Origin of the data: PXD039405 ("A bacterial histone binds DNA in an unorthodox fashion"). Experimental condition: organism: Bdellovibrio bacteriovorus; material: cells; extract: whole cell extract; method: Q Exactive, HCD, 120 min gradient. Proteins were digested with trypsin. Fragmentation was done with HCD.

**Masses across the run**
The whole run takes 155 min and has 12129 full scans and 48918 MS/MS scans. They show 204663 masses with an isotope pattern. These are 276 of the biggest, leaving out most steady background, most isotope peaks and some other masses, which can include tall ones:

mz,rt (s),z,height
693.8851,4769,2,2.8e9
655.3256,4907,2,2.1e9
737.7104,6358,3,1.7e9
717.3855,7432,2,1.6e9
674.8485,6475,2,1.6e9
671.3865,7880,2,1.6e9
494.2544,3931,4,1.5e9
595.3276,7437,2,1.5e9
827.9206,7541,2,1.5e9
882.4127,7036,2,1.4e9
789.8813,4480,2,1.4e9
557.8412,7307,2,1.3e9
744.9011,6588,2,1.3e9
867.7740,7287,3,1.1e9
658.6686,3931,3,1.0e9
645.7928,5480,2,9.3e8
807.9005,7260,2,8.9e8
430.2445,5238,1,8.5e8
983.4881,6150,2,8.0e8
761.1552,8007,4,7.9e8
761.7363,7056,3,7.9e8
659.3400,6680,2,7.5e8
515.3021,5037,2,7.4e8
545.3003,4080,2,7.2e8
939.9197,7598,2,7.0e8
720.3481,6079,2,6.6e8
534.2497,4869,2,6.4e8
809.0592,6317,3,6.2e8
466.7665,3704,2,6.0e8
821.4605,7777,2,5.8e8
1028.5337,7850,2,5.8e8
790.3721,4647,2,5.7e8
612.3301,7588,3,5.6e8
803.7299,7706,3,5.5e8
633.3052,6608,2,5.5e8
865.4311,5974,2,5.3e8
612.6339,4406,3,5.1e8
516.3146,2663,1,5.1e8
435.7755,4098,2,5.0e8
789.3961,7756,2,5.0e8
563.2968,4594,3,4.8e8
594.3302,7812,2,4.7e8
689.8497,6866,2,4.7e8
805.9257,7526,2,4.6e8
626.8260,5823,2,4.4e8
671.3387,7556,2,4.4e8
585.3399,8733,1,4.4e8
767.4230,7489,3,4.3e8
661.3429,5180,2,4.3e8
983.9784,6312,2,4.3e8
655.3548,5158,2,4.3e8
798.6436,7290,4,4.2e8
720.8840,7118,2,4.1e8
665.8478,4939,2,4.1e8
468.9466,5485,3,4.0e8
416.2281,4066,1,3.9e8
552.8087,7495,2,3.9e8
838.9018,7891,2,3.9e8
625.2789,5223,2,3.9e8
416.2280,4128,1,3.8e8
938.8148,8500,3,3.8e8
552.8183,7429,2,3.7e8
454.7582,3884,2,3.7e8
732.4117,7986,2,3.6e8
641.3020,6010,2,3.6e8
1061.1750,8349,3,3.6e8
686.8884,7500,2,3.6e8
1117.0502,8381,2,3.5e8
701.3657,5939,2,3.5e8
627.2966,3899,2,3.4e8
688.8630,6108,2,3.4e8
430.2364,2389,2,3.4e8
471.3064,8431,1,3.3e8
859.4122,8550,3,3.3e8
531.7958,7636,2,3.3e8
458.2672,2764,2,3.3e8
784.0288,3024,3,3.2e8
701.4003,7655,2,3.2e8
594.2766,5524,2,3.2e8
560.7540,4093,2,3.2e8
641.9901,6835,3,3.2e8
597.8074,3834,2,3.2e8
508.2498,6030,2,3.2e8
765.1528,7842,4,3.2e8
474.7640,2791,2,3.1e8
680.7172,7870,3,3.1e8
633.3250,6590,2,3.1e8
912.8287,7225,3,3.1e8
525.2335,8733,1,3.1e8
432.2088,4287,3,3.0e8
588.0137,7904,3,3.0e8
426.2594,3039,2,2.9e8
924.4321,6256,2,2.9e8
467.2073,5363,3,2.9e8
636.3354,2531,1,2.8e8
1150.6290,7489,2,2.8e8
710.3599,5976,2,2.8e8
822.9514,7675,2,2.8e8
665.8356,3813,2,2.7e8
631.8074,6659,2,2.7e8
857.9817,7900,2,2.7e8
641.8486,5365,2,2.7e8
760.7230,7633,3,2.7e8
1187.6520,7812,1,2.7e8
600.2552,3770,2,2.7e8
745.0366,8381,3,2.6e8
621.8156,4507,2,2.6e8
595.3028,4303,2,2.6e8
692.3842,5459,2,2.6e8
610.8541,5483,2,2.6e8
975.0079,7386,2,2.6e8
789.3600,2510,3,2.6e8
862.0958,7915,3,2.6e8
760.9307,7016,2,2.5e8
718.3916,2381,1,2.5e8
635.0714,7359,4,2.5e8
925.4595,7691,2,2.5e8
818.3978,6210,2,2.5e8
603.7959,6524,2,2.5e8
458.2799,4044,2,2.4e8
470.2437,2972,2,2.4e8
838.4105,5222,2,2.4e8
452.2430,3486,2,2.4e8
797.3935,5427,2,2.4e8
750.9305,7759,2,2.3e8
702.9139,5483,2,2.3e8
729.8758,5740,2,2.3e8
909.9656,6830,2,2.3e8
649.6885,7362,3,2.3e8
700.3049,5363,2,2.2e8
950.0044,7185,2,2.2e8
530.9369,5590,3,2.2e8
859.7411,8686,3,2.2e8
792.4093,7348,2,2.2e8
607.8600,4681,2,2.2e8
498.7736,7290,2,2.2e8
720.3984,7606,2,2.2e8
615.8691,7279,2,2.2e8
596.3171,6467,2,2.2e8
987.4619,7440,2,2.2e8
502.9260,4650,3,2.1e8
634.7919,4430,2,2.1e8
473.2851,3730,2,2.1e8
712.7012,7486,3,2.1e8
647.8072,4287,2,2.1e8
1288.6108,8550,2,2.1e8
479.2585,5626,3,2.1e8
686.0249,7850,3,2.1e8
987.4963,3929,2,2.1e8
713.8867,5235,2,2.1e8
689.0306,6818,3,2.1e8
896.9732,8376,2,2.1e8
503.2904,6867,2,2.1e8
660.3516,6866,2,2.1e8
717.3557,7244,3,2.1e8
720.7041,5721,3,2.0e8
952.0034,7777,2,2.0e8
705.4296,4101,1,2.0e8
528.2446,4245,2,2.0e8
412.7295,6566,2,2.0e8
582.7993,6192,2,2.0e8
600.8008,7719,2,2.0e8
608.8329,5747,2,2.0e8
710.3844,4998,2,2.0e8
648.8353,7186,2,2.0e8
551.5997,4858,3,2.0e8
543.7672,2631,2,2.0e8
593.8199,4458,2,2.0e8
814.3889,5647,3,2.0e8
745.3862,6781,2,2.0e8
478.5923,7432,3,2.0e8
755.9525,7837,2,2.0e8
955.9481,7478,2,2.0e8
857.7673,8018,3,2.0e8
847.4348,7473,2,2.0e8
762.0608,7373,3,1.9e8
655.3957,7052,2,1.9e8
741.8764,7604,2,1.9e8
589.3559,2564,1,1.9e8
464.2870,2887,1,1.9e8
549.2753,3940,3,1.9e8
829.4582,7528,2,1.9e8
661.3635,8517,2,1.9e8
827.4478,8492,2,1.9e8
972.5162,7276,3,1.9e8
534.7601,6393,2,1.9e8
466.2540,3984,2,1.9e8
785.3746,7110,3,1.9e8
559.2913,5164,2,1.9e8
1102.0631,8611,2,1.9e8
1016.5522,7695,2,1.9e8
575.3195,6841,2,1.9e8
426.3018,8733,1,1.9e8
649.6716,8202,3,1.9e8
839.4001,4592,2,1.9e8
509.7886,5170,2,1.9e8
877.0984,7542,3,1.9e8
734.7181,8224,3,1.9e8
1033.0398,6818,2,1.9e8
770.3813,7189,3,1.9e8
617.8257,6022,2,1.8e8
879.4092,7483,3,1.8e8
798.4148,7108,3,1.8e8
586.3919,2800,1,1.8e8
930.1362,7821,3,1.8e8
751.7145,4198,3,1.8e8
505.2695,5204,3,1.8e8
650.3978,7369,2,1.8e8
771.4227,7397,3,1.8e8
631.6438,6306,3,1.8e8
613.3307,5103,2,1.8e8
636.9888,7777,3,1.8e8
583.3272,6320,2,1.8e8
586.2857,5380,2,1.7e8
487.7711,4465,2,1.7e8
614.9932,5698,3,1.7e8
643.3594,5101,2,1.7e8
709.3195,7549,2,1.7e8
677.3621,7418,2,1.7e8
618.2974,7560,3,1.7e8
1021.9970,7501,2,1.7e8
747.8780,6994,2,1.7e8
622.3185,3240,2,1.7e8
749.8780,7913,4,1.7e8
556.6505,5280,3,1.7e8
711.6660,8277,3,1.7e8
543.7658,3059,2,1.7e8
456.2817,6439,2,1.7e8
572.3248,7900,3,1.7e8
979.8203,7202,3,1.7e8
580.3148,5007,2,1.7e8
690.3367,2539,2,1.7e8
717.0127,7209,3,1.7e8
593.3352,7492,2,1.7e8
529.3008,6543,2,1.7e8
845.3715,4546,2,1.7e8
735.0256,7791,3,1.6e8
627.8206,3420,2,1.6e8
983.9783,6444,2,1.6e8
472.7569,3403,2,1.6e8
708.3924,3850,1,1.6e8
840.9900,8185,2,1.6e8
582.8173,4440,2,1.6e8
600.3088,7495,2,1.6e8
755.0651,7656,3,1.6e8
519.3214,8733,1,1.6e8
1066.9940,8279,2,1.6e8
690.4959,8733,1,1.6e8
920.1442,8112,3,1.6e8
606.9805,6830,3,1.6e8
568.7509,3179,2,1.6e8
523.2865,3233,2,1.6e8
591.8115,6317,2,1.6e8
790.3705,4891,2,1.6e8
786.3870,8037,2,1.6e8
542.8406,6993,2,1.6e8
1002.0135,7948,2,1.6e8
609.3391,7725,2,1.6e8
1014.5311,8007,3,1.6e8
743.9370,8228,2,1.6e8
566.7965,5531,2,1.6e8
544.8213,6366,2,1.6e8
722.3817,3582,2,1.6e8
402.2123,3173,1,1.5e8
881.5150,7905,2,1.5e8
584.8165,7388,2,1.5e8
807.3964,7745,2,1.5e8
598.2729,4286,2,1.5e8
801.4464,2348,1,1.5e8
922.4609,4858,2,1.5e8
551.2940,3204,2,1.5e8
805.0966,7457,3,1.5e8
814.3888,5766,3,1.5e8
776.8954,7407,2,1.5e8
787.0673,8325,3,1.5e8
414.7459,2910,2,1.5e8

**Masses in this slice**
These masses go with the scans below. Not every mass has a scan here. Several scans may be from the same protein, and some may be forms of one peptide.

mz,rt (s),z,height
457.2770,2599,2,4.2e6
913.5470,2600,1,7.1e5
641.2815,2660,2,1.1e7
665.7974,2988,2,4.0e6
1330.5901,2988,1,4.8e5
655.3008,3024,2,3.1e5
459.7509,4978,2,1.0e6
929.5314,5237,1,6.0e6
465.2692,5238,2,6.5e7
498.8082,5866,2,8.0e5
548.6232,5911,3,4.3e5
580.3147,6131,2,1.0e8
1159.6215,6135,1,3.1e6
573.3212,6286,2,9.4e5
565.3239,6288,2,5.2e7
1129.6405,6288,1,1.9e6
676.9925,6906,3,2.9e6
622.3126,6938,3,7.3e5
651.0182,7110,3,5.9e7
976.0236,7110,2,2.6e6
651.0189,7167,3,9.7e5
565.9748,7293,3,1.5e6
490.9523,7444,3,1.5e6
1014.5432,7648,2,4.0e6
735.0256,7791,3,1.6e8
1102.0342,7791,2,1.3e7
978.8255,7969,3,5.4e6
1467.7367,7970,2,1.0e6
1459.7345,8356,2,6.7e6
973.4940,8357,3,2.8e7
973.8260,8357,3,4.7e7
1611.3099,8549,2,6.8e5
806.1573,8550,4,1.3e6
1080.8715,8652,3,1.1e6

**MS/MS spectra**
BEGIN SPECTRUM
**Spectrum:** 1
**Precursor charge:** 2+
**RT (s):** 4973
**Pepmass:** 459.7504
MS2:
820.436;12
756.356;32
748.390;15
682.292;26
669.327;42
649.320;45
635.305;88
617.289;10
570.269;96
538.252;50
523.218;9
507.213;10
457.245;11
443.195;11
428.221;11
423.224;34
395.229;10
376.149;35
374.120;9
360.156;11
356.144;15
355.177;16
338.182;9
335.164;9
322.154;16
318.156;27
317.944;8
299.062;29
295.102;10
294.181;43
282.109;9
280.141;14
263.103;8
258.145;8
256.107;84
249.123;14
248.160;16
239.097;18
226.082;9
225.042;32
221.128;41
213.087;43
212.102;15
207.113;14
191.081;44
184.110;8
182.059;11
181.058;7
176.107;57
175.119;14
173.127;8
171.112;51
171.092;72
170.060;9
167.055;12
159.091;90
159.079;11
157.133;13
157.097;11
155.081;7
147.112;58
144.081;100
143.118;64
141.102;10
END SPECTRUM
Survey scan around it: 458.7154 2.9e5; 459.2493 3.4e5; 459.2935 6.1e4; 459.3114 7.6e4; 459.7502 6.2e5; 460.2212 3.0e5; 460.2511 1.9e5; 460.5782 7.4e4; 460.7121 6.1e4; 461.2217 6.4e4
Candidates:
- AVLPDFEK: near certain
Peak assignments: 143.118 -> a2, 147.112 -> y1, 171.112 -> b2, 258.145 -> y2-18, 318.156 -> y5^2, 360.156 -> internal PDF, 423.224 -> y3, 538.252 -> y4, 617.289 -> y5-18, 635.305 -> y5, 748.390 -> y6

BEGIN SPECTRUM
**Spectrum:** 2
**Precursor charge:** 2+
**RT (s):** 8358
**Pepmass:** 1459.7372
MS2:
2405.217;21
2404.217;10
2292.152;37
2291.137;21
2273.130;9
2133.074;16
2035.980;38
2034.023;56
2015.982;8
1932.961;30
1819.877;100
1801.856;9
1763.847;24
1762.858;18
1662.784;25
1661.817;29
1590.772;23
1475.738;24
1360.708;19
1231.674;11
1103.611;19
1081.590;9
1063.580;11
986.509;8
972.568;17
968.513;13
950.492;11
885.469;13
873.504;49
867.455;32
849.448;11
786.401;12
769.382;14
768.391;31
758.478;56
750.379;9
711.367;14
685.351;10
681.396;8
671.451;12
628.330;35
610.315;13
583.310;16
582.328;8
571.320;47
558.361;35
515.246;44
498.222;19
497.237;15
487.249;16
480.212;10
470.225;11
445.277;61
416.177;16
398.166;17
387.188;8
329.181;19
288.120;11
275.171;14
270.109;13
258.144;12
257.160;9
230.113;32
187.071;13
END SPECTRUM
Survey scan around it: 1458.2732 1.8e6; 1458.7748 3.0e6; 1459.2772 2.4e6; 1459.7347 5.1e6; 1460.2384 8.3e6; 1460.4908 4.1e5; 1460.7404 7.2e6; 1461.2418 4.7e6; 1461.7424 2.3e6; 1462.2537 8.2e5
Candidates:
- GETQVLGTVTLGTADDEQMVDSLLGLQK: near certain
Peak assignments: 187.071 -> b2, 230.113 -> internal TQ, 257.160 -> y2-18, 258.144 -> y2-17, 270.109 -> b3-18, 275.171 -> y2, 288.120 -> b3, 329.181 -> internal TQV, 398.166 -> b4-18, 416.177 -> b4, 445.277 -> y4, 487.249 -> a5, 497.237 -> b5-18, 498.222 -> b5-17, 515.246 -> b5, 558.361 -> y5, 610.315 -> b6-18, 628.330 -> b6, 671.451 -> y6, 685.351 -> b7, 758.478 -> y7, 768.391 -> b8-18, 769.382 -> b8-17, 786.401 -> b8, 867.455 -> b9-18, 873.504 -> y8, 885.469 -> b9, 968.513 -> b10-18, 972.568 -> y9, 986.509 -> b10, 1081.590 -> b11-18, 1103.611 -> y10, 1231.674 -> y11, 1360.708 -> y12, 1475.738 -> y13, 1590.772 -> y14, 1661.817 -> y15, 1762.858 -> y16, 1763.847 -> y16 isotope, 1801.856 -> y17-18, 1819.877 -> y17, 1932.961 -> y18, 2015.982 -> y19-18, 2034.023 -> y19, 2133.074 -> y20, 2273.130 -> y22-18, 2291.137 -> y22, 2292.152 -> y22 isotope, 2404.217 -> y23, 2405.217 -> y23 isotope

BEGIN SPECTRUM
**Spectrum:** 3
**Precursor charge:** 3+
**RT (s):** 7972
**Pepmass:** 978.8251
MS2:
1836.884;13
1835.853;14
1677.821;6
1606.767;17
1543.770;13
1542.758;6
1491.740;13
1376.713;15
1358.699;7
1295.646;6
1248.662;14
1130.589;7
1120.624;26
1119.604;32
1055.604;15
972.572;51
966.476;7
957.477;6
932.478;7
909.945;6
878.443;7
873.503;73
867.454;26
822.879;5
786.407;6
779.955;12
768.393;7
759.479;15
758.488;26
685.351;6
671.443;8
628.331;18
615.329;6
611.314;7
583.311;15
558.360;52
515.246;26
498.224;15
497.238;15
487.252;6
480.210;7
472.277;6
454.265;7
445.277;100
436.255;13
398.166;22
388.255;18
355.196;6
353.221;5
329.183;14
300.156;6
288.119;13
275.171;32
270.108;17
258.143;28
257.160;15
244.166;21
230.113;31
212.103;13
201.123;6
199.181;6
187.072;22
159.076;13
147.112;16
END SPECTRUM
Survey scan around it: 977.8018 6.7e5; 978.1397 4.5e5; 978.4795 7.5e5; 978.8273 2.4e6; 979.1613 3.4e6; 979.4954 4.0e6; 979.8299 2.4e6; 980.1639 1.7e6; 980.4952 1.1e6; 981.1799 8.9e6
Compared with scan 2, this peptide measures about 15.99 Da heavier. Shared peaks include scan 2's b7, b8, y2, y4, y5, y6, y8 and y9. Moved by the same mass: scan 2's y10 to 1119.604, y12 to 1376.713, y13 to 1491.740, y14 to 1606.767, y17 to 1835.853.
Candidates:
- GETQVLGTVTLGTADDEQM[Oxidation]VDSLLGLQK: near certain
Peak assignments: 147.112 -> y1, 159.076 -> a2, 187.072 -> b2, 201.123 -> internal TV, 212.103 -> internal TQ-18, 230.113 -> internal TQ, 257.160 -> y2-18, 258.143 -> y2-17, 270.108 -> b3-18, 275.171 -> y2, 288.119 -> b3, 329.183 -> internal TQV, 388.255 -> y3, 398.166 -> b4-18, 445.277 -> y4, 487.252 -> a5, 497.238 -> b5-18, 498.224 -> b5-17, 515.246 -> b5, 558.360 -> y5, 615.329 -> y11-18^2, 628.331 -> b6, 671.443 -> y6, 685.351 -> b7, 768.393 -> b8-18, 786.407 -> b8, 867.454 -> b9-18, 873.503 -> y8, 966.476 -> y18-17^2, 972.572 -> y9, 1055.604 -> y10-64, 1119.604 -> y10, 1358.699 -> y12-18, 1376.713 -> y12, 1491.740 -> y13, 1542.758 -> y14-64, 1606.767 -> y14, 1835.853 -> y17

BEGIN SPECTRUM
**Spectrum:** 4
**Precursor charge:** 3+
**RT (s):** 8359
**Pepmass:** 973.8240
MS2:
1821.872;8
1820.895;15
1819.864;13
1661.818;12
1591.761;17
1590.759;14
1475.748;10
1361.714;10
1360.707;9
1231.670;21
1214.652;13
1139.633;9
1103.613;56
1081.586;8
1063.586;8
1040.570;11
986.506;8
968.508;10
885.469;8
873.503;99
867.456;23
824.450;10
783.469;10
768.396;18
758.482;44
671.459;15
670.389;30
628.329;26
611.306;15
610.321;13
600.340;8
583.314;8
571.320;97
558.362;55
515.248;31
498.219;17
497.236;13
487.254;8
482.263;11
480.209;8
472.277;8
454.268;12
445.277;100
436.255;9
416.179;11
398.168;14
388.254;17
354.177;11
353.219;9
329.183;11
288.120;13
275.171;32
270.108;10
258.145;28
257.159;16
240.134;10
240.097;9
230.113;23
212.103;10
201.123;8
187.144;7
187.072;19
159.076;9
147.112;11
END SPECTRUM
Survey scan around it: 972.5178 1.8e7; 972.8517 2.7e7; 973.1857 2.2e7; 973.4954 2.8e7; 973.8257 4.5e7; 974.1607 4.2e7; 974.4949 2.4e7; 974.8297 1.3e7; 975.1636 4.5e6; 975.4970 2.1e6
Candidates:
- GETQVLGTVTLGTADDEQMVDSLLGLQK as its M+1 isotope: near certain
Peak assignments: 147.112 -> y1, 159.076 -> a2, 187.072 -> b2, 201.123 -> internal TV, 212.103 -> internal TQ-18, 230.113 -> internal TQ, 257.159 -> y2-18, 258.145 -> y2-17, 270.108 -> b3-18, 275.171 -> y2, 288.120 -> b3, 329.183 -> internal TQV, 388.254 -> y3, 398.168 -> b4-18, 416.179 -> b4, 445.277 -> y4, 487.254 -> a5, 497.236 -> b5-18, 498.219 -> b5-17, 515.248 -> b5, 558.362 -> y5, 610.321 -> b6-18, 611.306 -> b6-17, 628.329 -> b6, 758.482 -> y7, 768.396 -> b8-18, 867.456 -> b9-18, 873.503 -> y8, 885.469 -> b9, 968.508 -> b10-18, 986.506 -> b10, 1081.586 -> b11-18, 1103.613 -> y10, 1214.652 -> y11-17, 1231.670 -> y11, 1360.707 -> y12, 1361.714 -> y12 isotope, 1475.748 -> y13, 1590.759 -> y14, 1591.761 -> y14 isotope, 1661.818 -> y15, 1819.864 -> y17

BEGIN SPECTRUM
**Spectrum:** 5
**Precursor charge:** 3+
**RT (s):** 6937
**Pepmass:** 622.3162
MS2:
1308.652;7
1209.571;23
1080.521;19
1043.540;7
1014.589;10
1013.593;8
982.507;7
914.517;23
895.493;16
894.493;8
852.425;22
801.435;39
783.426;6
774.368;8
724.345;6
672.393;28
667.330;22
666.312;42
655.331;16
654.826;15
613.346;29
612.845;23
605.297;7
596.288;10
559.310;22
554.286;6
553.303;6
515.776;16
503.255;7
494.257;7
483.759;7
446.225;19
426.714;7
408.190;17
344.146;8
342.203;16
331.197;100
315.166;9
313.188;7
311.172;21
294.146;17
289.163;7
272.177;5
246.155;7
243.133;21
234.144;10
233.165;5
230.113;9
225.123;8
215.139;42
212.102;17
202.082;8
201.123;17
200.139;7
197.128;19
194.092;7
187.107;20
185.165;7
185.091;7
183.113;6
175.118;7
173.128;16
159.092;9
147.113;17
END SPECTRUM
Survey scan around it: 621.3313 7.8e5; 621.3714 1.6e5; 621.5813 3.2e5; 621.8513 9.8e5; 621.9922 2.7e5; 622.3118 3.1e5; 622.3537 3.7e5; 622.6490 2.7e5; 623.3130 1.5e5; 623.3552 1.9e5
Candidates:
- ELNSIVEDLK[Carboxymethyl]YQEAR: likely
Peak assignments: 175.118 -> y1, 215.139 -> a2, 225.123 -> b2-18, 243.133 -> b2, 246.155 -> y2, 315.166 -> internal LNS, 342.203 -> internal IVE, 344.146 -> internal VED, 426.714 -> y6^2, 503.255 -> y4, 596.288 -> y9-18^2, 605.297 -> y9^2, 654.826 -> y10^2, 655.331 -> y10^2 isotope, 666.312 -> y5, 852.425 -> y6, 1080.521 -> y8, 1209.571 -> y9, 1308.652 -> y10

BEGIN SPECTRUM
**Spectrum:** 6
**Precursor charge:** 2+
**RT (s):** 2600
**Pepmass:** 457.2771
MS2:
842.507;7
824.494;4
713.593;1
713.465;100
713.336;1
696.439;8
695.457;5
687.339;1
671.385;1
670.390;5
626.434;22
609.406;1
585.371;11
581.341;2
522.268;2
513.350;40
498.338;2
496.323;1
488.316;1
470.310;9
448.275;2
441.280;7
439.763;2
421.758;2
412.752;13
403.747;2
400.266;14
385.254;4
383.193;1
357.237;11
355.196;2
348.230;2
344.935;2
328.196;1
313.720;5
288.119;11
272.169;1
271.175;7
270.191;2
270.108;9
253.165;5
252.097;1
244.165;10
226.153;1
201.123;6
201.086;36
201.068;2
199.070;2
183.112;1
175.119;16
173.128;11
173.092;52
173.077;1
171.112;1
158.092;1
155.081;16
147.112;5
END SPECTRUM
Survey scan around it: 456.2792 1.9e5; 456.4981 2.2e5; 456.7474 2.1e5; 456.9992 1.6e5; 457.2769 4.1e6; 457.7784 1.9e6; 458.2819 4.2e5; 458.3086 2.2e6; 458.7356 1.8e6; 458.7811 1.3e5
Candidates:
- AESLLRPK: near certain
Peak assignments: 147.112 -> y1, 173.092 -> a2, 173.128 -> internal SL-28, 183.112 -> internal SL-18, 201.086 -> b2, 201.123 -> internal SL, 226.153 -> y2-18, 244.165 -> y2, 270.108 -> b3-18, 270.191 -> internal LR, 288.119 -> b3, 313.720 -> y5^2, 348.230 -> y6-18^2, 357.237 -> y6^2, 383.193 -> b4-18, 400.266 -> y3, 412.752 -> y7-18^2, 421.758 -> y7^2, 448.275 -> precursor-18^2, 470.310 -> internal SLLR, 496.323 -> y4-17, 513.350 -> y4, 609.406 -> y5-17, 626.434 -> y5, 670.390 -> b6, 695.457 -> y6-18, 696.439 -> y6-17, 713.465 -> y6, 824.494 -> y7-18, 842.507 -> y7

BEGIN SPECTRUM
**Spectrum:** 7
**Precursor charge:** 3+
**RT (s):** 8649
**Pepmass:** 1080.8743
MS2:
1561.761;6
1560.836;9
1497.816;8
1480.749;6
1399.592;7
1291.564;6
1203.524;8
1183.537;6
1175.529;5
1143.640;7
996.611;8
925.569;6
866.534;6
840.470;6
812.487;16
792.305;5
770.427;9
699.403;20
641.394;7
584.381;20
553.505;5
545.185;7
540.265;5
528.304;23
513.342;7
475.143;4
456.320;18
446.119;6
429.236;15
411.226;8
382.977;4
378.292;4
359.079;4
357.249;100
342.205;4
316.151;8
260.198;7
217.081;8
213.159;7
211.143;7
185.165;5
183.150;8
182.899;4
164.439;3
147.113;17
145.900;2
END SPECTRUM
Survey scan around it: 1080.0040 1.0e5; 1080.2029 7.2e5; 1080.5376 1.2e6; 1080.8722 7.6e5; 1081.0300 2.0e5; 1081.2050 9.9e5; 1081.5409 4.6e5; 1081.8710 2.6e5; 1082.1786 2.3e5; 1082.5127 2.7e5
Candidates:
- IVSEVLESNGSSSMGTVC[Carbamidomethyl]SGIM[Oxidation]ALLDAGVPLK as its M+3 isotope: toss-up
- IVSEVLESN[Deamidated]GSSSMGTVC[Carbamidomethyl]SGIM[Oxidation]ALLDAGVPLK as its M+2 isotope: toss-up
Either deamidation, or the instrument picked a heavier isotope.
Peak assignments (top candidate): 147.113 -> y1, 183.150 -> internal PL-28, 185.165 -> a2, 211.143 -> internal PL, 213.159 -> b2, 217.081 -> internal SE, 260.198 -> y2, 316.151 -> internal VSE, 342.205 -> internal EVL, 357.249 -> y3, 411.226 -> b4-18, 429.236 -> b4, 456.320 -> y4, 513.342 -> y5, 528.304 -> b5, 584.381 -> y6, 641.394 -> b6, 699.403 -> y7, 770.427 -> b7, 812.487 -> y8, 925.569 -> y9, 996.611 -> y10, 1143.640 -> y11, 1560.836 -> y15

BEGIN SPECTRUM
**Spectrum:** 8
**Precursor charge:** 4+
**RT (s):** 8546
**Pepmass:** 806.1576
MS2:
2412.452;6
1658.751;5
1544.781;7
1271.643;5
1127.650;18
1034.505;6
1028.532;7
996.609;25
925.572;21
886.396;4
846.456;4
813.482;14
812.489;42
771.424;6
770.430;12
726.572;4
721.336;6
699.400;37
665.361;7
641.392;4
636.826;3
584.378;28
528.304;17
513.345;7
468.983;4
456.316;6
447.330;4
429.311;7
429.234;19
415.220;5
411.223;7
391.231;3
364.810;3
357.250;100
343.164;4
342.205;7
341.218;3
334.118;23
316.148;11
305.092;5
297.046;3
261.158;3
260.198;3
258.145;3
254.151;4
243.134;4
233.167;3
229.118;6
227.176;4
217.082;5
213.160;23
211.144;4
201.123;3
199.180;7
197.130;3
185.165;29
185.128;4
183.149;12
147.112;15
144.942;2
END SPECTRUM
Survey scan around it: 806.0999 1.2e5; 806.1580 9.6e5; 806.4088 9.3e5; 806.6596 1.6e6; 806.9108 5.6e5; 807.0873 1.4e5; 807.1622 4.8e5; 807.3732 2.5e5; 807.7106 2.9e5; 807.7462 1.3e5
Candidates:
- IVSEVLESNGSSSMGTVC[Carbamidomethyl]SGIMALLDAGVPLK: near certain
Peak assignments: 147.112 -> y1, 183.149 -> internal PL-28, 185.128 -> internal AL, 185.165 -> a2, 197.130 -> internal VP, 199.180 -> internal LL-28, 201.123 -> internal TV, 211.144 -> internal PL, 213.160 -> b2, 217.082 -> internal SE, 227.176 -> internal LL, 229.118 -> internal EV, 243.134 -> internal LE, 254.151 -> internal GVP, 258.145 -> internal GTV, 260.198 -> y2, 305.092 -> internal C[Carbamidomethyl]SG, 316.148 -> internal VSE, 342.205 -> internal EVL, 343.164 -> internal DAGV, 357.250 -> y3, 411.223 -> b4-18, 415.220 -> internal VSEV, 429.234 -> b4, 456.316 -> y4, 513.345 -> y5, 528.304 -> b5, 584.378 -> y6, 641.392 -> b6, 699.400 -> y7, 770.430 -> b7, 812.489 -> y8, 925.572 -> y9, 996.609 -> y10, 1028.532 -> b10, 1127.650 -> y11

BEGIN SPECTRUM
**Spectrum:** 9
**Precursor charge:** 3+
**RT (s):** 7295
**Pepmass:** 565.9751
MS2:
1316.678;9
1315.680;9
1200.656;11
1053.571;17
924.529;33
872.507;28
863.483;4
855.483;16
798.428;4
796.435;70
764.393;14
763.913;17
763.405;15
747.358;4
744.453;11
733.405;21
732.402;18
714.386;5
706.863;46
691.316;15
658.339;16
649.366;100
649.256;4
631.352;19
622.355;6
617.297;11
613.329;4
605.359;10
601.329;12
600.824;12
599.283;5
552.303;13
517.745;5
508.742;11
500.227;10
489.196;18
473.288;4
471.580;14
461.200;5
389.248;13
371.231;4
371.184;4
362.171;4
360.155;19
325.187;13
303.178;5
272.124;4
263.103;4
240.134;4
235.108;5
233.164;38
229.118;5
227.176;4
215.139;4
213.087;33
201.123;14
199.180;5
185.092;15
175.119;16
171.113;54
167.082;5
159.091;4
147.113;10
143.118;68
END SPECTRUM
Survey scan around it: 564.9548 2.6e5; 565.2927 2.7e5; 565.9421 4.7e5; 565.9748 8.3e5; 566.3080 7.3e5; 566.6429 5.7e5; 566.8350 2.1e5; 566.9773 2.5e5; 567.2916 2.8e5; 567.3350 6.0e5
Compared with scan 1, the neutral mass is about 777.42 Da heavier. Recurring here: that scan's b2. Moved by the same mass, divided by the ion's charge: that scan's y1 to 924.529 (y7 here), y5^2 to 706.863 (y11^2 here).
Candidates:
- AVLPDFEKFPYTIR: near certain
Peak assignments: 143.118 -> a2, 171.113 -> b2, 175.119 -> y1, 185.092 -> internal PD-28, 213.087 -> internal PD, 215.139 -> internal TI, 235.108 -> internal DF-28, 263.103 -> internal DF, 325.187 -> y5^2, 360.155 -> internal PDF, 362.171 -> internal PYT, 389.248 -> y3, 471.580 -> y11^3, 489.196 -> internal PDFE, 600.824 -> y9^2, 601.329 -> y9^2 isotope, 617.297 -> internal PDFEK, 631.352 -> y5-18, 649.366 -> y5, 658.339 -> y10^2, 706.863 -> y11^2, 763.405 -> y12^2, 763.913 -> y12^2 isotope, 796.435 -> y6, 924.529 -> y7, 1053.571 -> y8

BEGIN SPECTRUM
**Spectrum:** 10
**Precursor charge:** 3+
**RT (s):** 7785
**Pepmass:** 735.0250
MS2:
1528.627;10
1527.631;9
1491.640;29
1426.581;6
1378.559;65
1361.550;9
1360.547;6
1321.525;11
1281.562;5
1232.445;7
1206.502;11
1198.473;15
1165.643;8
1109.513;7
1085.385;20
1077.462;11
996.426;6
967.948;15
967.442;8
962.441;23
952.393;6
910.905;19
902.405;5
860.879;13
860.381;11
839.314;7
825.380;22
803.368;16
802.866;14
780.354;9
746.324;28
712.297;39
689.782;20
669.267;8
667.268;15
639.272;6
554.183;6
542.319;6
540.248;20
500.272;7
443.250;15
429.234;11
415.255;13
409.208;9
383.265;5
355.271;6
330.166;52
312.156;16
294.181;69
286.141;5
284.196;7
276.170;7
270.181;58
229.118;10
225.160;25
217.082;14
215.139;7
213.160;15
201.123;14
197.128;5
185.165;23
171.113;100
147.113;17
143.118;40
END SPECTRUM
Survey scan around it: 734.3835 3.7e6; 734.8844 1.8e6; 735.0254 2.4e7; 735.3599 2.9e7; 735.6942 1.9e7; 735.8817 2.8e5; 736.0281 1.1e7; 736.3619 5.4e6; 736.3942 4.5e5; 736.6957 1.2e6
Candidates:
- VAVLTDILGDEDHLGDMDFK: near certain
Peak assignments: 143.118 -> a2, 147.113 -> y1, 171.113 -> b2, 185.165 -> internal VL-28, 197.128 -> internal LT-18, 201.123 -> internal DI-28, 213.160 -> internal VL, 215.139 -> internal LT, 217.082 -> internal TD, 229.118 -> internal DI, 270.181 -> b3, 276.170 -> y2-18, 284.196 -> internal AVL, 286.141 -> internal LGD, 294.181 -> y2, 312.156 -> internal LTD-18, 330.166 -> internal LTD, 355.271 -> a4, 383.265 -> b4, 409.208 -> y3, 429.234 -> internal VLTD, 443.250 -> internal LTDI, 540.248 -> y4, 689.782 -> y12^2, 712.297 -> y6, 746.324 -> y13^2, 802.866 -> y14^2, 803.368 -> y14^2 isotope, 825.380 -> y7, 860.381 -> y15^2, 860.879 -> y15^2 isotope, 910.905 -> y16^2, 962.441 -> y8, 967.442 -> y17^2, 967.948 -> y17^2 isotope, 1077.462 -> y9, 1206.502 -> y10, 1321.525 -> y11, 1360.547 -> y12-18, 1361.550 -> y12-18 isotope, 1378.559 -> y12, 1491.640 -> y13

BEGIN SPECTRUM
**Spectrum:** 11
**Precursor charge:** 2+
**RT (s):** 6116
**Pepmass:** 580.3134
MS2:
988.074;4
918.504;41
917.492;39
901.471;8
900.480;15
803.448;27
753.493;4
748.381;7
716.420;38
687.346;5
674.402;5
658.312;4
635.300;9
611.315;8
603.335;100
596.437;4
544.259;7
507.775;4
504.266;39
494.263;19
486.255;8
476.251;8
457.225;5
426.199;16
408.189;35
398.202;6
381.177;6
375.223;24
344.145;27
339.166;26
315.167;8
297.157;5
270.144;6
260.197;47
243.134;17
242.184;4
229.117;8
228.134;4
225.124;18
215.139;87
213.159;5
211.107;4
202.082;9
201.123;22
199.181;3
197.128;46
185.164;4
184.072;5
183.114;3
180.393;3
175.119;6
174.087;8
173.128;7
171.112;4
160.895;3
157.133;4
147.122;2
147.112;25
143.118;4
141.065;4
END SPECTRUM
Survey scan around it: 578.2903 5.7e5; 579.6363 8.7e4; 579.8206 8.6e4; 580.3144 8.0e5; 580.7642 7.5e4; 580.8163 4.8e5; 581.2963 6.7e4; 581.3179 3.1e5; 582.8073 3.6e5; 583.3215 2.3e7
Candidates:
- ELNSIVEDLK: near certain
Peak assignments: 147.112 -> y1, 173.128 -> internal SI-28, 174.087 -> internal NS-28, 183.114 -> internal SI-18, 184.072 -> internal NS-18, 185.164 -> internal IV-28, 201.123 -> internal SI, 202.082 -> internal NS, 211.107 -> internal VE-18, 213.159 -> internal IV, 215.139 -> a2, 225.124 -> b2-18, 228.134 -> internal LN, 229.117 -> internal VE, 242.184 -> y2-18, 243.134 -> b2, 260.197 -> y2, 297.157 -> internal LNS-18, 315.167 -> internal LNS, 339.166 -> b3-18, 344.145 -> internal VED, 375.223 -> y3, 426.199 -> b4-18, 457.225 -> internal IVED, 486.255 -> y4-18, 504.266 -> y4, 603.335 -> y5, 716.420 -> y6, 803.448 -> y7, 917.492 -> y8

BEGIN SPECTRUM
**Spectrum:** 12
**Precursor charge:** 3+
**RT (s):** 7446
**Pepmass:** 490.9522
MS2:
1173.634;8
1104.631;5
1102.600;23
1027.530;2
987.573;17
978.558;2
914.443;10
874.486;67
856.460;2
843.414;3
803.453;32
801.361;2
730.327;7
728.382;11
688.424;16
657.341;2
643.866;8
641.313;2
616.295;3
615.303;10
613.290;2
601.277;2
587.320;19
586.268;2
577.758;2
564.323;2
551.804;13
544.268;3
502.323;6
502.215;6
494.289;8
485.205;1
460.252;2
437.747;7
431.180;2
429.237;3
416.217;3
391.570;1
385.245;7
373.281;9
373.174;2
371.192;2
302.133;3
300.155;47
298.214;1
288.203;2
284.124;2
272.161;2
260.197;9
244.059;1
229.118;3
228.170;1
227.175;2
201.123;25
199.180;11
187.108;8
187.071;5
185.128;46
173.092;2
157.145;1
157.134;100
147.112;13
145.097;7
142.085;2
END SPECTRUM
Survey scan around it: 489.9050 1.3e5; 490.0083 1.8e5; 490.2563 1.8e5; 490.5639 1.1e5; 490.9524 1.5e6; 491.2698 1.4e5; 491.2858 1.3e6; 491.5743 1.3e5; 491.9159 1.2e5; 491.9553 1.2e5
Candidates:
- ALLADIADK[Carboxymethyl]ELLK: likely
Peak assignments: 147.112 -> y1, 157.134 -> a2, 185.128 -> b2, 187.071 -> internal AD, 199.180 -> internal LL-28, 201.123 -> internal DI-28, 227.175 -> internal LL, 229.118 -> internal DI, 260.197 -> y2, 298.214 -> b3, 300.155 -> internal LAD, 302.133 -> internal DK[Carboxymethyl], 371.192 -> internal ADIA, 373.174 -> internal ADK[Carboxymethyl], 373.281 -> y3, 429.237 -> y7-17^2, 431.180 -> internal DK[Carboxymethyl]E, 437.747 -> y7^2, 494.289 -> y8^2, 502.215 -> internal ADK[Carboxymethyl]E, 502.323 -> y4, 551.804 -> y9^2, 587.320 -> y10^2, 643.866 -> y11^2, 688.424 -> y5, 803.453 -> y6, 874.486 -> y7, 987.573 -> y8, 1102.600 -> y9, 1173.634 -> y10

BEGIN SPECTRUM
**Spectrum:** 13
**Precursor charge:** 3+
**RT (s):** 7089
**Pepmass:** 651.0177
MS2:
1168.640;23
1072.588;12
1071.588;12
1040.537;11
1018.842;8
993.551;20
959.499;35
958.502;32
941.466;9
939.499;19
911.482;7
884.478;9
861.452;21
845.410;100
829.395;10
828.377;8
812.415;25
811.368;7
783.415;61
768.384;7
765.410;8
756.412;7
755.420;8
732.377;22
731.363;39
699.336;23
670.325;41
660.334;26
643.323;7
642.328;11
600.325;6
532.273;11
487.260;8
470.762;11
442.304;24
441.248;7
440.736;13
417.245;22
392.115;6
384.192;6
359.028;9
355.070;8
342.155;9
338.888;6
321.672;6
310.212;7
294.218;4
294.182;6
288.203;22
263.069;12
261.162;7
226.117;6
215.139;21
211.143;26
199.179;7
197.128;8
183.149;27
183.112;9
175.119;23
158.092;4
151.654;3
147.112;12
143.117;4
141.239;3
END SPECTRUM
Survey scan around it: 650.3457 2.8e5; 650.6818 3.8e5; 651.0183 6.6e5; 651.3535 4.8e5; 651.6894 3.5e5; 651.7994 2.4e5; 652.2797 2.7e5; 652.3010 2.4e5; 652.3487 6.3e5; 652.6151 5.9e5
Candidates:
- FGHQSLIPLLNAQDELR: toss-up
- FGHQSIIPLLNAQDELR: toss-up
The sequence fits with Ile and with Leu.
Peak assignments (top candidate): 158.092 -> y1-17, 175.119 -> y1, 183.149 -> internal IP-28, 211.143 -> internal IP, 288.203 -> y2, 342.155 -> b3, 417.245 -> y3, 440.736 -> b8^2, 532.273 -> y4, 642.328 -> y5-18, 660.334 -> y5, 670.325 -> b6, 731.363 -> y6, 755.420 -> a7, 765.410 -> b7-18, 783.415 -> b7, 828.377 -> y7-17, 845.410 -> y7, 941.466 -> y8-17, 958.502 -> y8, 959.499 -> y8 isotope, 993.551 -> b9, 1071.588 -> y9, 1072.588 -> y9 isotope, 1168.640 -> y10

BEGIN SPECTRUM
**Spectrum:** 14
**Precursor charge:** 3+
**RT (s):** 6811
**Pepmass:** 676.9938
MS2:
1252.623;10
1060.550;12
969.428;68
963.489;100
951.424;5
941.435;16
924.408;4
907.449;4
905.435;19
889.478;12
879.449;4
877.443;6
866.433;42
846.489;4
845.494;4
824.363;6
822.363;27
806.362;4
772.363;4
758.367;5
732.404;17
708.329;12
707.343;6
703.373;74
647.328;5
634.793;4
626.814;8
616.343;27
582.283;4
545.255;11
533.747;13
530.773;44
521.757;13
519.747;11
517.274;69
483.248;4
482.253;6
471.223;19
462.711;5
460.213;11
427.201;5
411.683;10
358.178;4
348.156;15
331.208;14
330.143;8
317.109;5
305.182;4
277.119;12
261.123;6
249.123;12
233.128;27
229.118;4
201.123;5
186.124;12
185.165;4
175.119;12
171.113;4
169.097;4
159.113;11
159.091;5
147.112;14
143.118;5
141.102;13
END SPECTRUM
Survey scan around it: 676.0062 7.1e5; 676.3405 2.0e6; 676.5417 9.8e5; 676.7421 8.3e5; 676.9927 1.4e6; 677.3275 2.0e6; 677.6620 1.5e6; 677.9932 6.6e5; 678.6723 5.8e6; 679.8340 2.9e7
Candidates:
- FM[Oxidation]LHYNFPPYSVGEVGR: near certain
Peak assignments: 175.119 -> y1, 201.123 -> internal EV-28, 229.118 -> internal EV, 233.128 -> internal PY-28, 261.123 -> internal PY, 330.143 -> internal PYS-18, 331.208 -> y3, 348.156 -> internal PYS, 358.178 -> internal PPY, 411.683 -> b6^2, 482.253 -> y9^2, 517.274 -> y5, 530.773 -> y10^2, 533.747 -> b8^2, 545.255 -> b4, 616.343 -> y6, 703.373 -> y7, 758.367 -> b6-64, 822.363 -> b6, 866.433 -> y8, 905.435 -> b7-64, 941.435 -> a7, 951.424 -> b7-18, 963.489 -> y9, 969.428 -> b7, 1060.550 -> y10

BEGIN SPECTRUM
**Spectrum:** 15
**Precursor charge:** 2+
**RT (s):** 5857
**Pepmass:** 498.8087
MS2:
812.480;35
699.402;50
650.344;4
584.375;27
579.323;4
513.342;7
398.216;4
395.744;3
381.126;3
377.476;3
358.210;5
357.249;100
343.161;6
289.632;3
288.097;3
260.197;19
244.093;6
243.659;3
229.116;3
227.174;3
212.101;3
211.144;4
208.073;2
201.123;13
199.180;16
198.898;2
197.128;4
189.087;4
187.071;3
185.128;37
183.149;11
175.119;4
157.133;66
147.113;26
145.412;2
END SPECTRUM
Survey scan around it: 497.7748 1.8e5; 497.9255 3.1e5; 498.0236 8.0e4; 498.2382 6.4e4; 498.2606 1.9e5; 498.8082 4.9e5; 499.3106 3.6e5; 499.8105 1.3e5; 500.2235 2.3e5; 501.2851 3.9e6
Compared with scan 8, the neutral mass is about 2225.00 Da lighter. The peaks in common include scan 8's y1, y2, y3, y5, y6, y7 and y8.
Candidates:
- ALLDAGVPLK: near certain
Peak assignments: 147.113 -> y1, 157.133 -> a2, 183.149 -> internal PL-28, 185.128 -> b2, 187.071 -> internal DA, 197.128 -> internal VP, 199.180 -> internal LL-28, 201.123 -> internal LD-28, 211.144 -> internal PL, 227.174 -> internal LL, 229.116 -> internal LD, 244.093 -> internal DAG, 260.197 -> y2, 343.161 -> internal DAGV, 357.249 -> y3, 513.342 -> y5, 584.375 -> y6, 699.402 -> y7, 812.480 -> y8

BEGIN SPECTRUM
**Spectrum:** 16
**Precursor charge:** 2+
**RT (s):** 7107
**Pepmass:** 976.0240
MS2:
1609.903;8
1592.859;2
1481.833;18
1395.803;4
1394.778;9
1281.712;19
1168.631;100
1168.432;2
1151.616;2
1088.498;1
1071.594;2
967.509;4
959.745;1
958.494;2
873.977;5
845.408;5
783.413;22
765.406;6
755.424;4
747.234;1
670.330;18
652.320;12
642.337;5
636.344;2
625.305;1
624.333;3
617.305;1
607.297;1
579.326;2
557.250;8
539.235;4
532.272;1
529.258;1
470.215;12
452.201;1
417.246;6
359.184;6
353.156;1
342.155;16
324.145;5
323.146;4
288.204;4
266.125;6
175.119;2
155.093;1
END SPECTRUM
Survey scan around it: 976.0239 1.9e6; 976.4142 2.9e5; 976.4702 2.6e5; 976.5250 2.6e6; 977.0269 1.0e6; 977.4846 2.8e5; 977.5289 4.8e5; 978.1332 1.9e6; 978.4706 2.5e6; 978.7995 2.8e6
Candidates:
- FGHQSLIPLLNAQDELR: toss-up
- FGHQSIIPLLNAQDELR: toss-up
The sequence fits with Ile and with Leu.
Peak assignments (top candidate): 175.119 -> y1, 266.125 -> internal HQ, 288.204 -> y2, 323.146 -> internal GHQ, 324.145 -> b3-18, 342.155 -> b3, 353.156 -> internal HQS, 417.246 -> y3, 452.201 -> b4-18, 470.215 -> b4, 532.272 -> y4, 539.235 -> b5-18, 557.250 -> b5, 642.337 -> a6, 652.320 -> b6-18, 670.330 -> b6, 755.424 -> a7, 765.406 -> b7-18, 783.413 -> b7, 845.408 -> y7, 873.977 -> y15^2, 958.494 -> y8, 967.509 -> precursor-17^2, 1151.616 -> y10-17, 1168.631 -> y10, 1281.712 -> y11, 1481.833 -> y13, 1592.859 -> y14-17, 1609.903 -> y14

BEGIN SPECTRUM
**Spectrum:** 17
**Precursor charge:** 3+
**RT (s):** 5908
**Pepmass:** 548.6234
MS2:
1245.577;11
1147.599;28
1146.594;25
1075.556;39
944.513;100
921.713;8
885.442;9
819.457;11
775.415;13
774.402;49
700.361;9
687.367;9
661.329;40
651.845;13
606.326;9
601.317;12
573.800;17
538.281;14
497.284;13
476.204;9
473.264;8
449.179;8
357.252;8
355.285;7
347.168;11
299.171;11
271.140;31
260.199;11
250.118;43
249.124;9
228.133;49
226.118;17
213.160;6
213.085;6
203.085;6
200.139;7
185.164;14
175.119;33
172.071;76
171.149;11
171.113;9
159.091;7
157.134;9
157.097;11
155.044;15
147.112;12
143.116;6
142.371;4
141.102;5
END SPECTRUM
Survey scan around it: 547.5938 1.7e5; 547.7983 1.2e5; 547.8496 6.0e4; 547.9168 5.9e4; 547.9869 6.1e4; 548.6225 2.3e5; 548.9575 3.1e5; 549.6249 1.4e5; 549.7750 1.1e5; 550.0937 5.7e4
Candidates:
- GNVAGVAMGLIK[Carbamidomethyl]EGDR: likely
Peak assignments: 143.116 -> internal VA-28, 155.044 -> b2-17, 157.097 -> internal GV, 171.113 -> internal VA, 172.071 -> b2, 175.119 -> y1, 203.085 -> internal AM, 228.133 -> internal VAG, 271.140 -> b3, 299.171 -> internal AGVA, 347.168 -> y3, 538.281 -> y9^2, 573.800 -> y10^2, 651.845 -> y12^2, 661.329 -> y5, 687.367 -> y13^2, 944.513 -> y8, 1075.556 -> y9, 1146.594 -> y10, 1147.599 -> y10 isotope

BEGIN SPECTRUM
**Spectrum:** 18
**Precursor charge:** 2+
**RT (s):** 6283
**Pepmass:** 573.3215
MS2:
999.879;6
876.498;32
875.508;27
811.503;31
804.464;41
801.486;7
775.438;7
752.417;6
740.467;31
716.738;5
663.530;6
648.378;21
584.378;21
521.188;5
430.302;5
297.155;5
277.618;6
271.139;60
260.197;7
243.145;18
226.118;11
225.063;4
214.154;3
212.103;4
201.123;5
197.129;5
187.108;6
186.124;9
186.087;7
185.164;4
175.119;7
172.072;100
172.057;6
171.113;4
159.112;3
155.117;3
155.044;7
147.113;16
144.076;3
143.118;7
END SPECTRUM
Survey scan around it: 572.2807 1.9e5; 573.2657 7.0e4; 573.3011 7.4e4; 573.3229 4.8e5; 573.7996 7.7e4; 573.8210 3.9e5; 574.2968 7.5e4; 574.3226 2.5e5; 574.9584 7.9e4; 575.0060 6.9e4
Candidates:
- GNVAGVAM[Oxidation]GLIK: near certain
Peak assignments: 143.118 -> internal VA-28, 144.076 -> a2, 147.113 -> y1, 155.044 -> b2-17, 171.113 -> internal VA, 172.072 -> b2, 243.145 -> a3, 260.197 -> y2, 271.139 -> b3, 430.302 -> y4, 584.378 -> y6-64, 648.378 -> y6, 740.467 -> y8-64, 804.464 -> y8, 811.503 -> y9-64, 875.508 -> y9

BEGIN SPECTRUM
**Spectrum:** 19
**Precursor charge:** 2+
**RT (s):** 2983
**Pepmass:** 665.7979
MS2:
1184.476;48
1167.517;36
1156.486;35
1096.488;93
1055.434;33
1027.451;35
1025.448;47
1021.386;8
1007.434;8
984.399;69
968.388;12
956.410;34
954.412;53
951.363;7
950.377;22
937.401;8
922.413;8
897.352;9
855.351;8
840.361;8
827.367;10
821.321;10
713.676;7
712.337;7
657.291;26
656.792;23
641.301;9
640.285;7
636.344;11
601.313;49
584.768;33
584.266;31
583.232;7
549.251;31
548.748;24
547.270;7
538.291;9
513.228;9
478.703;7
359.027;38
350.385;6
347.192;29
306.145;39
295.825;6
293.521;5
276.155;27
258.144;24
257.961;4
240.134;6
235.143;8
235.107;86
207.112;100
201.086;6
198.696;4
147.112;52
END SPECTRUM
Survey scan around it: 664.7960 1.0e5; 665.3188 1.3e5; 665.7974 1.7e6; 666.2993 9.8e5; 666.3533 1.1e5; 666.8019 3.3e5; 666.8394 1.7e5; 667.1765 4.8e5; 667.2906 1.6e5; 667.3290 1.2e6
Candidates:
- YAAANEAAAEAEK plus a sodium ion in place of a proton (+21.982 Da), site not determined: very likely
Peak assignments: 147.112 -> y1, 201.086 -> internal AE, 207.112 -> a2, 235.107 -> b2, 258.144 -> y2-18, 276.155 -> y2, 306.145 -> b3, 347.192 -> y3, 513.228 -> y10^2, 547.270 -> y5, 548.748 -> y11^2, 549.251 -> y11^2 isotope, 584.266 -> y12^2, 584.768 -> y12^2 isotope, 656.792 -> precursor-18^2, 657.291 -> precursor-17^2, 827.367 -> a9, 840.361 -> y8, 855.351 -> b9, 954.412 -> y9, 956.410 -> a10, 984.399 -> b10, 1007.434 -> y10-18, 1025.448 -> y10, 1055.434 -> b11, 1096.488 -> y11, 1156.486 -> a12, 1167.517 -> y12, 1184.476 -> b12

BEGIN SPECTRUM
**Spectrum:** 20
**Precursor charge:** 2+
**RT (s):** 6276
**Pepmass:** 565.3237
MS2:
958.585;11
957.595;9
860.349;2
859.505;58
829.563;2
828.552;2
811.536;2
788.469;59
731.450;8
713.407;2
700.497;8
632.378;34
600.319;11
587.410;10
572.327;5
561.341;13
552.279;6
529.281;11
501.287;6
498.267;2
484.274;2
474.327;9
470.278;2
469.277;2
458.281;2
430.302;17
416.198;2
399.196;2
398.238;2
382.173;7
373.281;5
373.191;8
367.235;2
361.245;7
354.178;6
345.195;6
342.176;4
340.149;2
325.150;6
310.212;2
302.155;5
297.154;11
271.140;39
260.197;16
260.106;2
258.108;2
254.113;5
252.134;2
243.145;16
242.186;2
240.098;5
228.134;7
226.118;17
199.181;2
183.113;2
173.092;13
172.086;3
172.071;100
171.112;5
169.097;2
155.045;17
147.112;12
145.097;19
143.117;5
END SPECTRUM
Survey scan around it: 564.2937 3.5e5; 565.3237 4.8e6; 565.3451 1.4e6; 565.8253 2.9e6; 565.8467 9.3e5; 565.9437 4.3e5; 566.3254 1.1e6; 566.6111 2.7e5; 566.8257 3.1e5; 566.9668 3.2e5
Against scan 18, the neutral mass is about 16.00 Da lighter. Recurring here: that scan's b2, b3, y1, y2 and y4. Shifted by that mass: scan 18's y6 to 632.378, y8 to 788.469, y9 to 859.505.
Candidates:
- GNVAGVAMGLIK: near certain
Peak assignments: 143.117 -> internal VA-28, 147.112 -> y1, 155.045 -> b2-17, 171.112 -> internal VA, 172.071 -> b2, 228.134 -> internal VAG, 242.186 -> y2-18, 243.145 -> a3, 254.113 -> b3-17, 260.106 -> internal AMG, 260.197 -> y2, 271.140 -> b3, 302.155 -> internal VAM, 325.150 -> b4-17, 342.176 -> b4, 373.191 -> internal AMGL, 373.281 -> y3, 382.173 -> b5-17, 399.196 -> b5, 430.302 -> y4, 498.267 -> b6, 552.279 -> b7-17, 561.341 -> y5, 632.378 -> y6, 731.450 -> y7, 788.469 -> y8, 859.505 -> y9
Further peaks fit a co-eluting peptide: TAEQIILTLK/2 at m/z 565.35, with 173.092 -> b2, 361.245 -> y3, 474.327 -> y4, 587.410 -> y5, 700.497 -> y6, 828.552 -> y7, 957.595 -> y8

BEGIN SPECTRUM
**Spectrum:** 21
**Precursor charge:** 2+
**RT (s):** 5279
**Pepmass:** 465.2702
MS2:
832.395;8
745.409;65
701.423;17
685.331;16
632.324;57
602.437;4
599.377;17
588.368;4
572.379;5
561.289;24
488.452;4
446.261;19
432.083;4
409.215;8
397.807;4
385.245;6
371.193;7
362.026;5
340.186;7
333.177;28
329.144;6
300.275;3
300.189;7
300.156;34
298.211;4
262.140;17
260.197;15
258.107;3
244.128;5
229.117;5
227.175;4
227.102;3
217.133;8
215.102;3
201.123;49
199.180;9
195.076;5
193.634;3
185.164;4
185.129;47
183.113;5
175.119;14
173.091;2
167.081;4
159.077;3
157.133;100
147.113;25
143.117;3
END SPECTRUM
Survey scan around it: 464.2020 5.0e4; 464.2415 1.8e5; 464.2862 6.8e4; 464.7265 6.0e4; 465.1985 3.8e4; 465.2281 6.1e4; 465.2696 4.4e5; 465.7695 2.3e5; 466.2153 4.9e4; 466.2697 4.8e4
Candidates:
- ALLADIADK: near certain
Peak assignments: 147.113 -> y1, 157.133 -> a2, 185.129 -> b2, 199.180 -> internal LL-28, 201.123 -> internal DI-28, 227.175 -> internal LL, 229.117 -> internal DI, 244.128 -> y2-18, 262.140 -> y2, 298.211 -> b3, 300.156 -> internal LAD, 333.177 -> y3, 371.193 -> internal ADIA, 446.261 -> y4, 561.289 -> y5, 632.324 -> y6, 745.409 -> y7

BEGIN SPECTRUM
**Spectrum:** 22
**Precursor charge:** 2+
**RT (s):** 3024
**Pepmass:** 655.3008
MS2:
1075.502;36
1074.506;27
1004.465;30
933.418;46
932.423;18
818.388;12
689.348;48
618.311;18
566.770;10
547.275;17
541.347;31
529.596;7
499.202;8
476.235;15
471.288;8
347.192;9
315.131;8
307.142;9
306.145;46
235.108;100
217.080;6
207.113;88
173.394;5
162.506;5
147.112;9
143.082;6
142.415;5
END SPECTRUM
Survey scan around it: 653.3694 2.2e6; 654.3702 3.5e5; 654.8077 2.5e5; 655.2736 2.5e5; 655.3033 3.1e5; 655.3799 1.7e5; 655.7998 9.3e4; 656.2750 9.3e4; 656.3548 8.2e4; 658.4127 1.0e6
Against scan 19, this peptide measures about 20.99 Da lighter. The peaks in common include that scan's b2, b3, y1, y3 and y5. Shifted by that mass: scan 19's y9 to 933.418, y10 to 1004.465, y11 to 1075.502.
Candidates:
- YAAAN[Deamidated]EAAAEAEK: near certain
Peak assignments: 143.082 -> internal AA, 147.112 -> y1, 207.113 -> a2, 235.108 -> b2, 306.145 -> b3, 347.192 -> y3, 476.235 -> y4, 547.275 -> y5, 618.311 -> y6, 689.348 -> y7, 818.388 -> y8, 933.418 -> y9, 1004.465 -> y10, 1075.502 -> y11

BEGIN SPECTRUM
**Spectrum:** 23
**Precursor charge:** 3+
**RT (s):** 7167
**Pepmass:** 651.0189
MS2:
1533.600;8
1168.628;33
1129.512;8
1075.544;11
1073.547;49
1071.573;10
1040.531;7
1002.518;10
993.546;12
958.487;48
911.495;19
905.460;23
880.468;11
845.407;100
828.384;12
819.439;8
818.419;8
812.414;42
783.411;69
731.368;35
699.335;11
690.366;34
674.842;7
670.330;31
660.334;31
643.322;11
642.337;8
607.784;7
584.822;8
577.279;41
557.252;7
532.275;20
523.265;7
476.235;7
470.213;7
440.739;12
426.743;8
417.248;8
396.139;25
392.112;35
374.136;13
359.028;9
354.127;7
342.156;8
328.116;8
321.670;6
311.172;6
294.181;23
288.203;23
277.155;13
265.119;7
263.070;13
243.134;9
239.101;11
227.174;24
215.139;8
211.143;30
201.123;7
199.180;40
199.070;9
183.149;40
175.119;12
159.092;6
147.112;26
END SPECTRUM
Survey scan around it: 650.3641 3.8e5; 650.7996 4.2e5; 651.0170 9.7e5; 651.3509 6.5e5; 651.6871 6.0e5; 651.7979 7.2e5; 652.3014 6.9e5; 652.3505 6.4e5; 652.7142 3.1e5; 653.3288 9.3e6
Candidates:
- FGHQSLIPLLNAQDELR: toss-up
- FGHQSIIPLLNAQDELR: toss-up
The sequence fits with Ile and with Leu.
Peak assignments (top candidate): 175.119 -> y1, 183.149 -> internal IP-28, 199.180 -> internal LI-28, 201.123 -> internal SL, 211.143 -> internal IP, 215.139 -> internal EL-28, 227.174 -> internal LI, 243.134 -> internal EL, 288.203 -> y2, 321.670 -> y5-18^2, 342.156 -> b3, 417.248 -> y3, 440.739 -> b8^2, 470.213 -> b4, 532.275 -> y4, 557.252 -> b5, 584.822 -> y10^2, 642.337 -> a6, 660.334 -> y5, 670.330 -> b6, 731.368 -> y6, 783.411 -> b7, 828.384 -> y7-17, 845.407 -> y7, 880.468 -> b8, 958.487 -> y8, 993.546 -> b9, 1071.573 -> y9, 1168.628 -> y10

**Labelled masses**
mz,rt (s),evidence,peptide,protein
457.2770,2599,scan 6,AESLLRPK,pnp
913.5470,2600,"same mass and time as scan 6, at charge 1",AESLLRPK,pnp
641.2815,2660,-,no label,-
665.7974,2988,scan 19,"YAAANEAAAEAEK, carrying a sodium ion in place of a proton (+21.982 Da) at an undetermined site",pnp
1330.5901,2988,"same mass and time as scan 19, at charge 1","YAAANEAAAEAEK, carrying a sodium ion in place of a proton (+21.982 Da) at an undetermined site",pnp
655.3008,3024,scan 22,YAAAN[Deamidated]EAAAEAEK,pnp
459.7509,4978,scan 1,AVLPDFEK,pnp
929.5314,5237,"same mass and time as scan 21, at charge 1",ALLADIADK,pnp
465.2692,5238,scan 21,ALLADIADK,pnp
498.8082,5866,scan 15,ALLDAGVPLK,pnp
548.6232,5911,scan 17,GNVAGVAMGLIK[Carbamidomethyl]EGDR (uncertain),"pnp, if the peptide is right"
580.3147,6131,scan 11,ELNSIVEDLK,pnp
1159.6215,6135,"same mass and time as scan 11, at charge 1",ELNSIVEDLK,pnp
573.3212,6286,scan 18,GNVAGVAM[Oxidation]GLIK,pnp
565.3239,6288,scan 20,GNVAGVAMGLIK,pnp
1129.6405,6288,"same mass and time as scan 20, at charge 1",GNVAGVAMGLIK,pnp
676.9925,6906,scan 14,FM[Oxidation]LHYNFPPYSVGEVGR,pnp
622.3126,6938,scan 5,ELNSIVEDLK[Carboxymethyl]YQEAR (uncertain),"pnp, if the peptide is right"
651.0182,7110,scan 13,FGHQSLIPLLNAQDELR (I or L uncertain),pnp
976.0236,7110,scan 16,FGHQSLIPLLNAQDELR (I or L uncertain),pnp
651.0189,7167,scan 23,FGHQSLIPLLNAQDELR (I or L uncertain),pnp
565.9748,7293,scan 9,AVLPDFEKFPYTIR,pnp
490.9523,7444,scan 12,ALLADIADK[Carboxymethyl]ELLK (uncertain),"pnp, if the peptide is right"
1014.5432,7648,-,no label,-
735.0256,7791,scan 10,VAVLTDILGDEDHLGDMDFK,pnp
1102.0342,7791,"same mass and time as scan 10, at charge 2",VAVLTDILGDEDHLGDMDFK,pnp
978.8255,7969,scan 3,GETQVLGTVTLGTADDEQM[Oxidation]VDSLLGLQK,pnp
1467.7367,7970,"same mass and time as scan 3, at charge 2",GETQVLGTVTLGTADDEQM[Oxidation]VDSLLGLQK,pnp
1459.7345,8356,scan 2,GETQVLGTVTLGTADDEQMVDSLLGLQK,pnp
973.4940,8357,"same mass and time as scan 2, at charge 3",GETQVLGTVTLGTADDEQMVDSLLGLQK,pnp
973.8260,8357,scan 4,GETQVLGTVTLGTADDEQMVDSLLGLQK as its M+1 isotope,pnp
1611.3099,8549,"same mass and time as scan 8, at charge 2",IVSEVLESNGSSSMGTVC[Carbamidomethyl]SGIMALLDAGVPLK,pnp
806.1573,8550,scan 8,IVSEVLESNGSSSMGTVC[Carbamidomethyl]SGIMALLDAGVPLK,pnp
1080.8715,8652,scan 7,IVSEVLESNGSSSMGTVC[Carbamidomethyl]SGIM[Oxidation]ALLDAGVPLK as its M+3 isotope (uncertain),pnp

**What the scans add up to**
- Scans 1, 2, 3, 4, 6, 7, 8, 9, 10, 11, 13, 14, 15, 16, 18, 19, 20, 21, 22 and 23: 13 peptides of Polyribonucleotide nucleotidyltransferase (pnp, Q6MMS2). These scans cover residues 204-220, 244-251, 265-286, 295-304, 349-376, 379-395, 416-473 and 478-497 of its 697 residues. Scans 5, 12 and 17 may belong here too.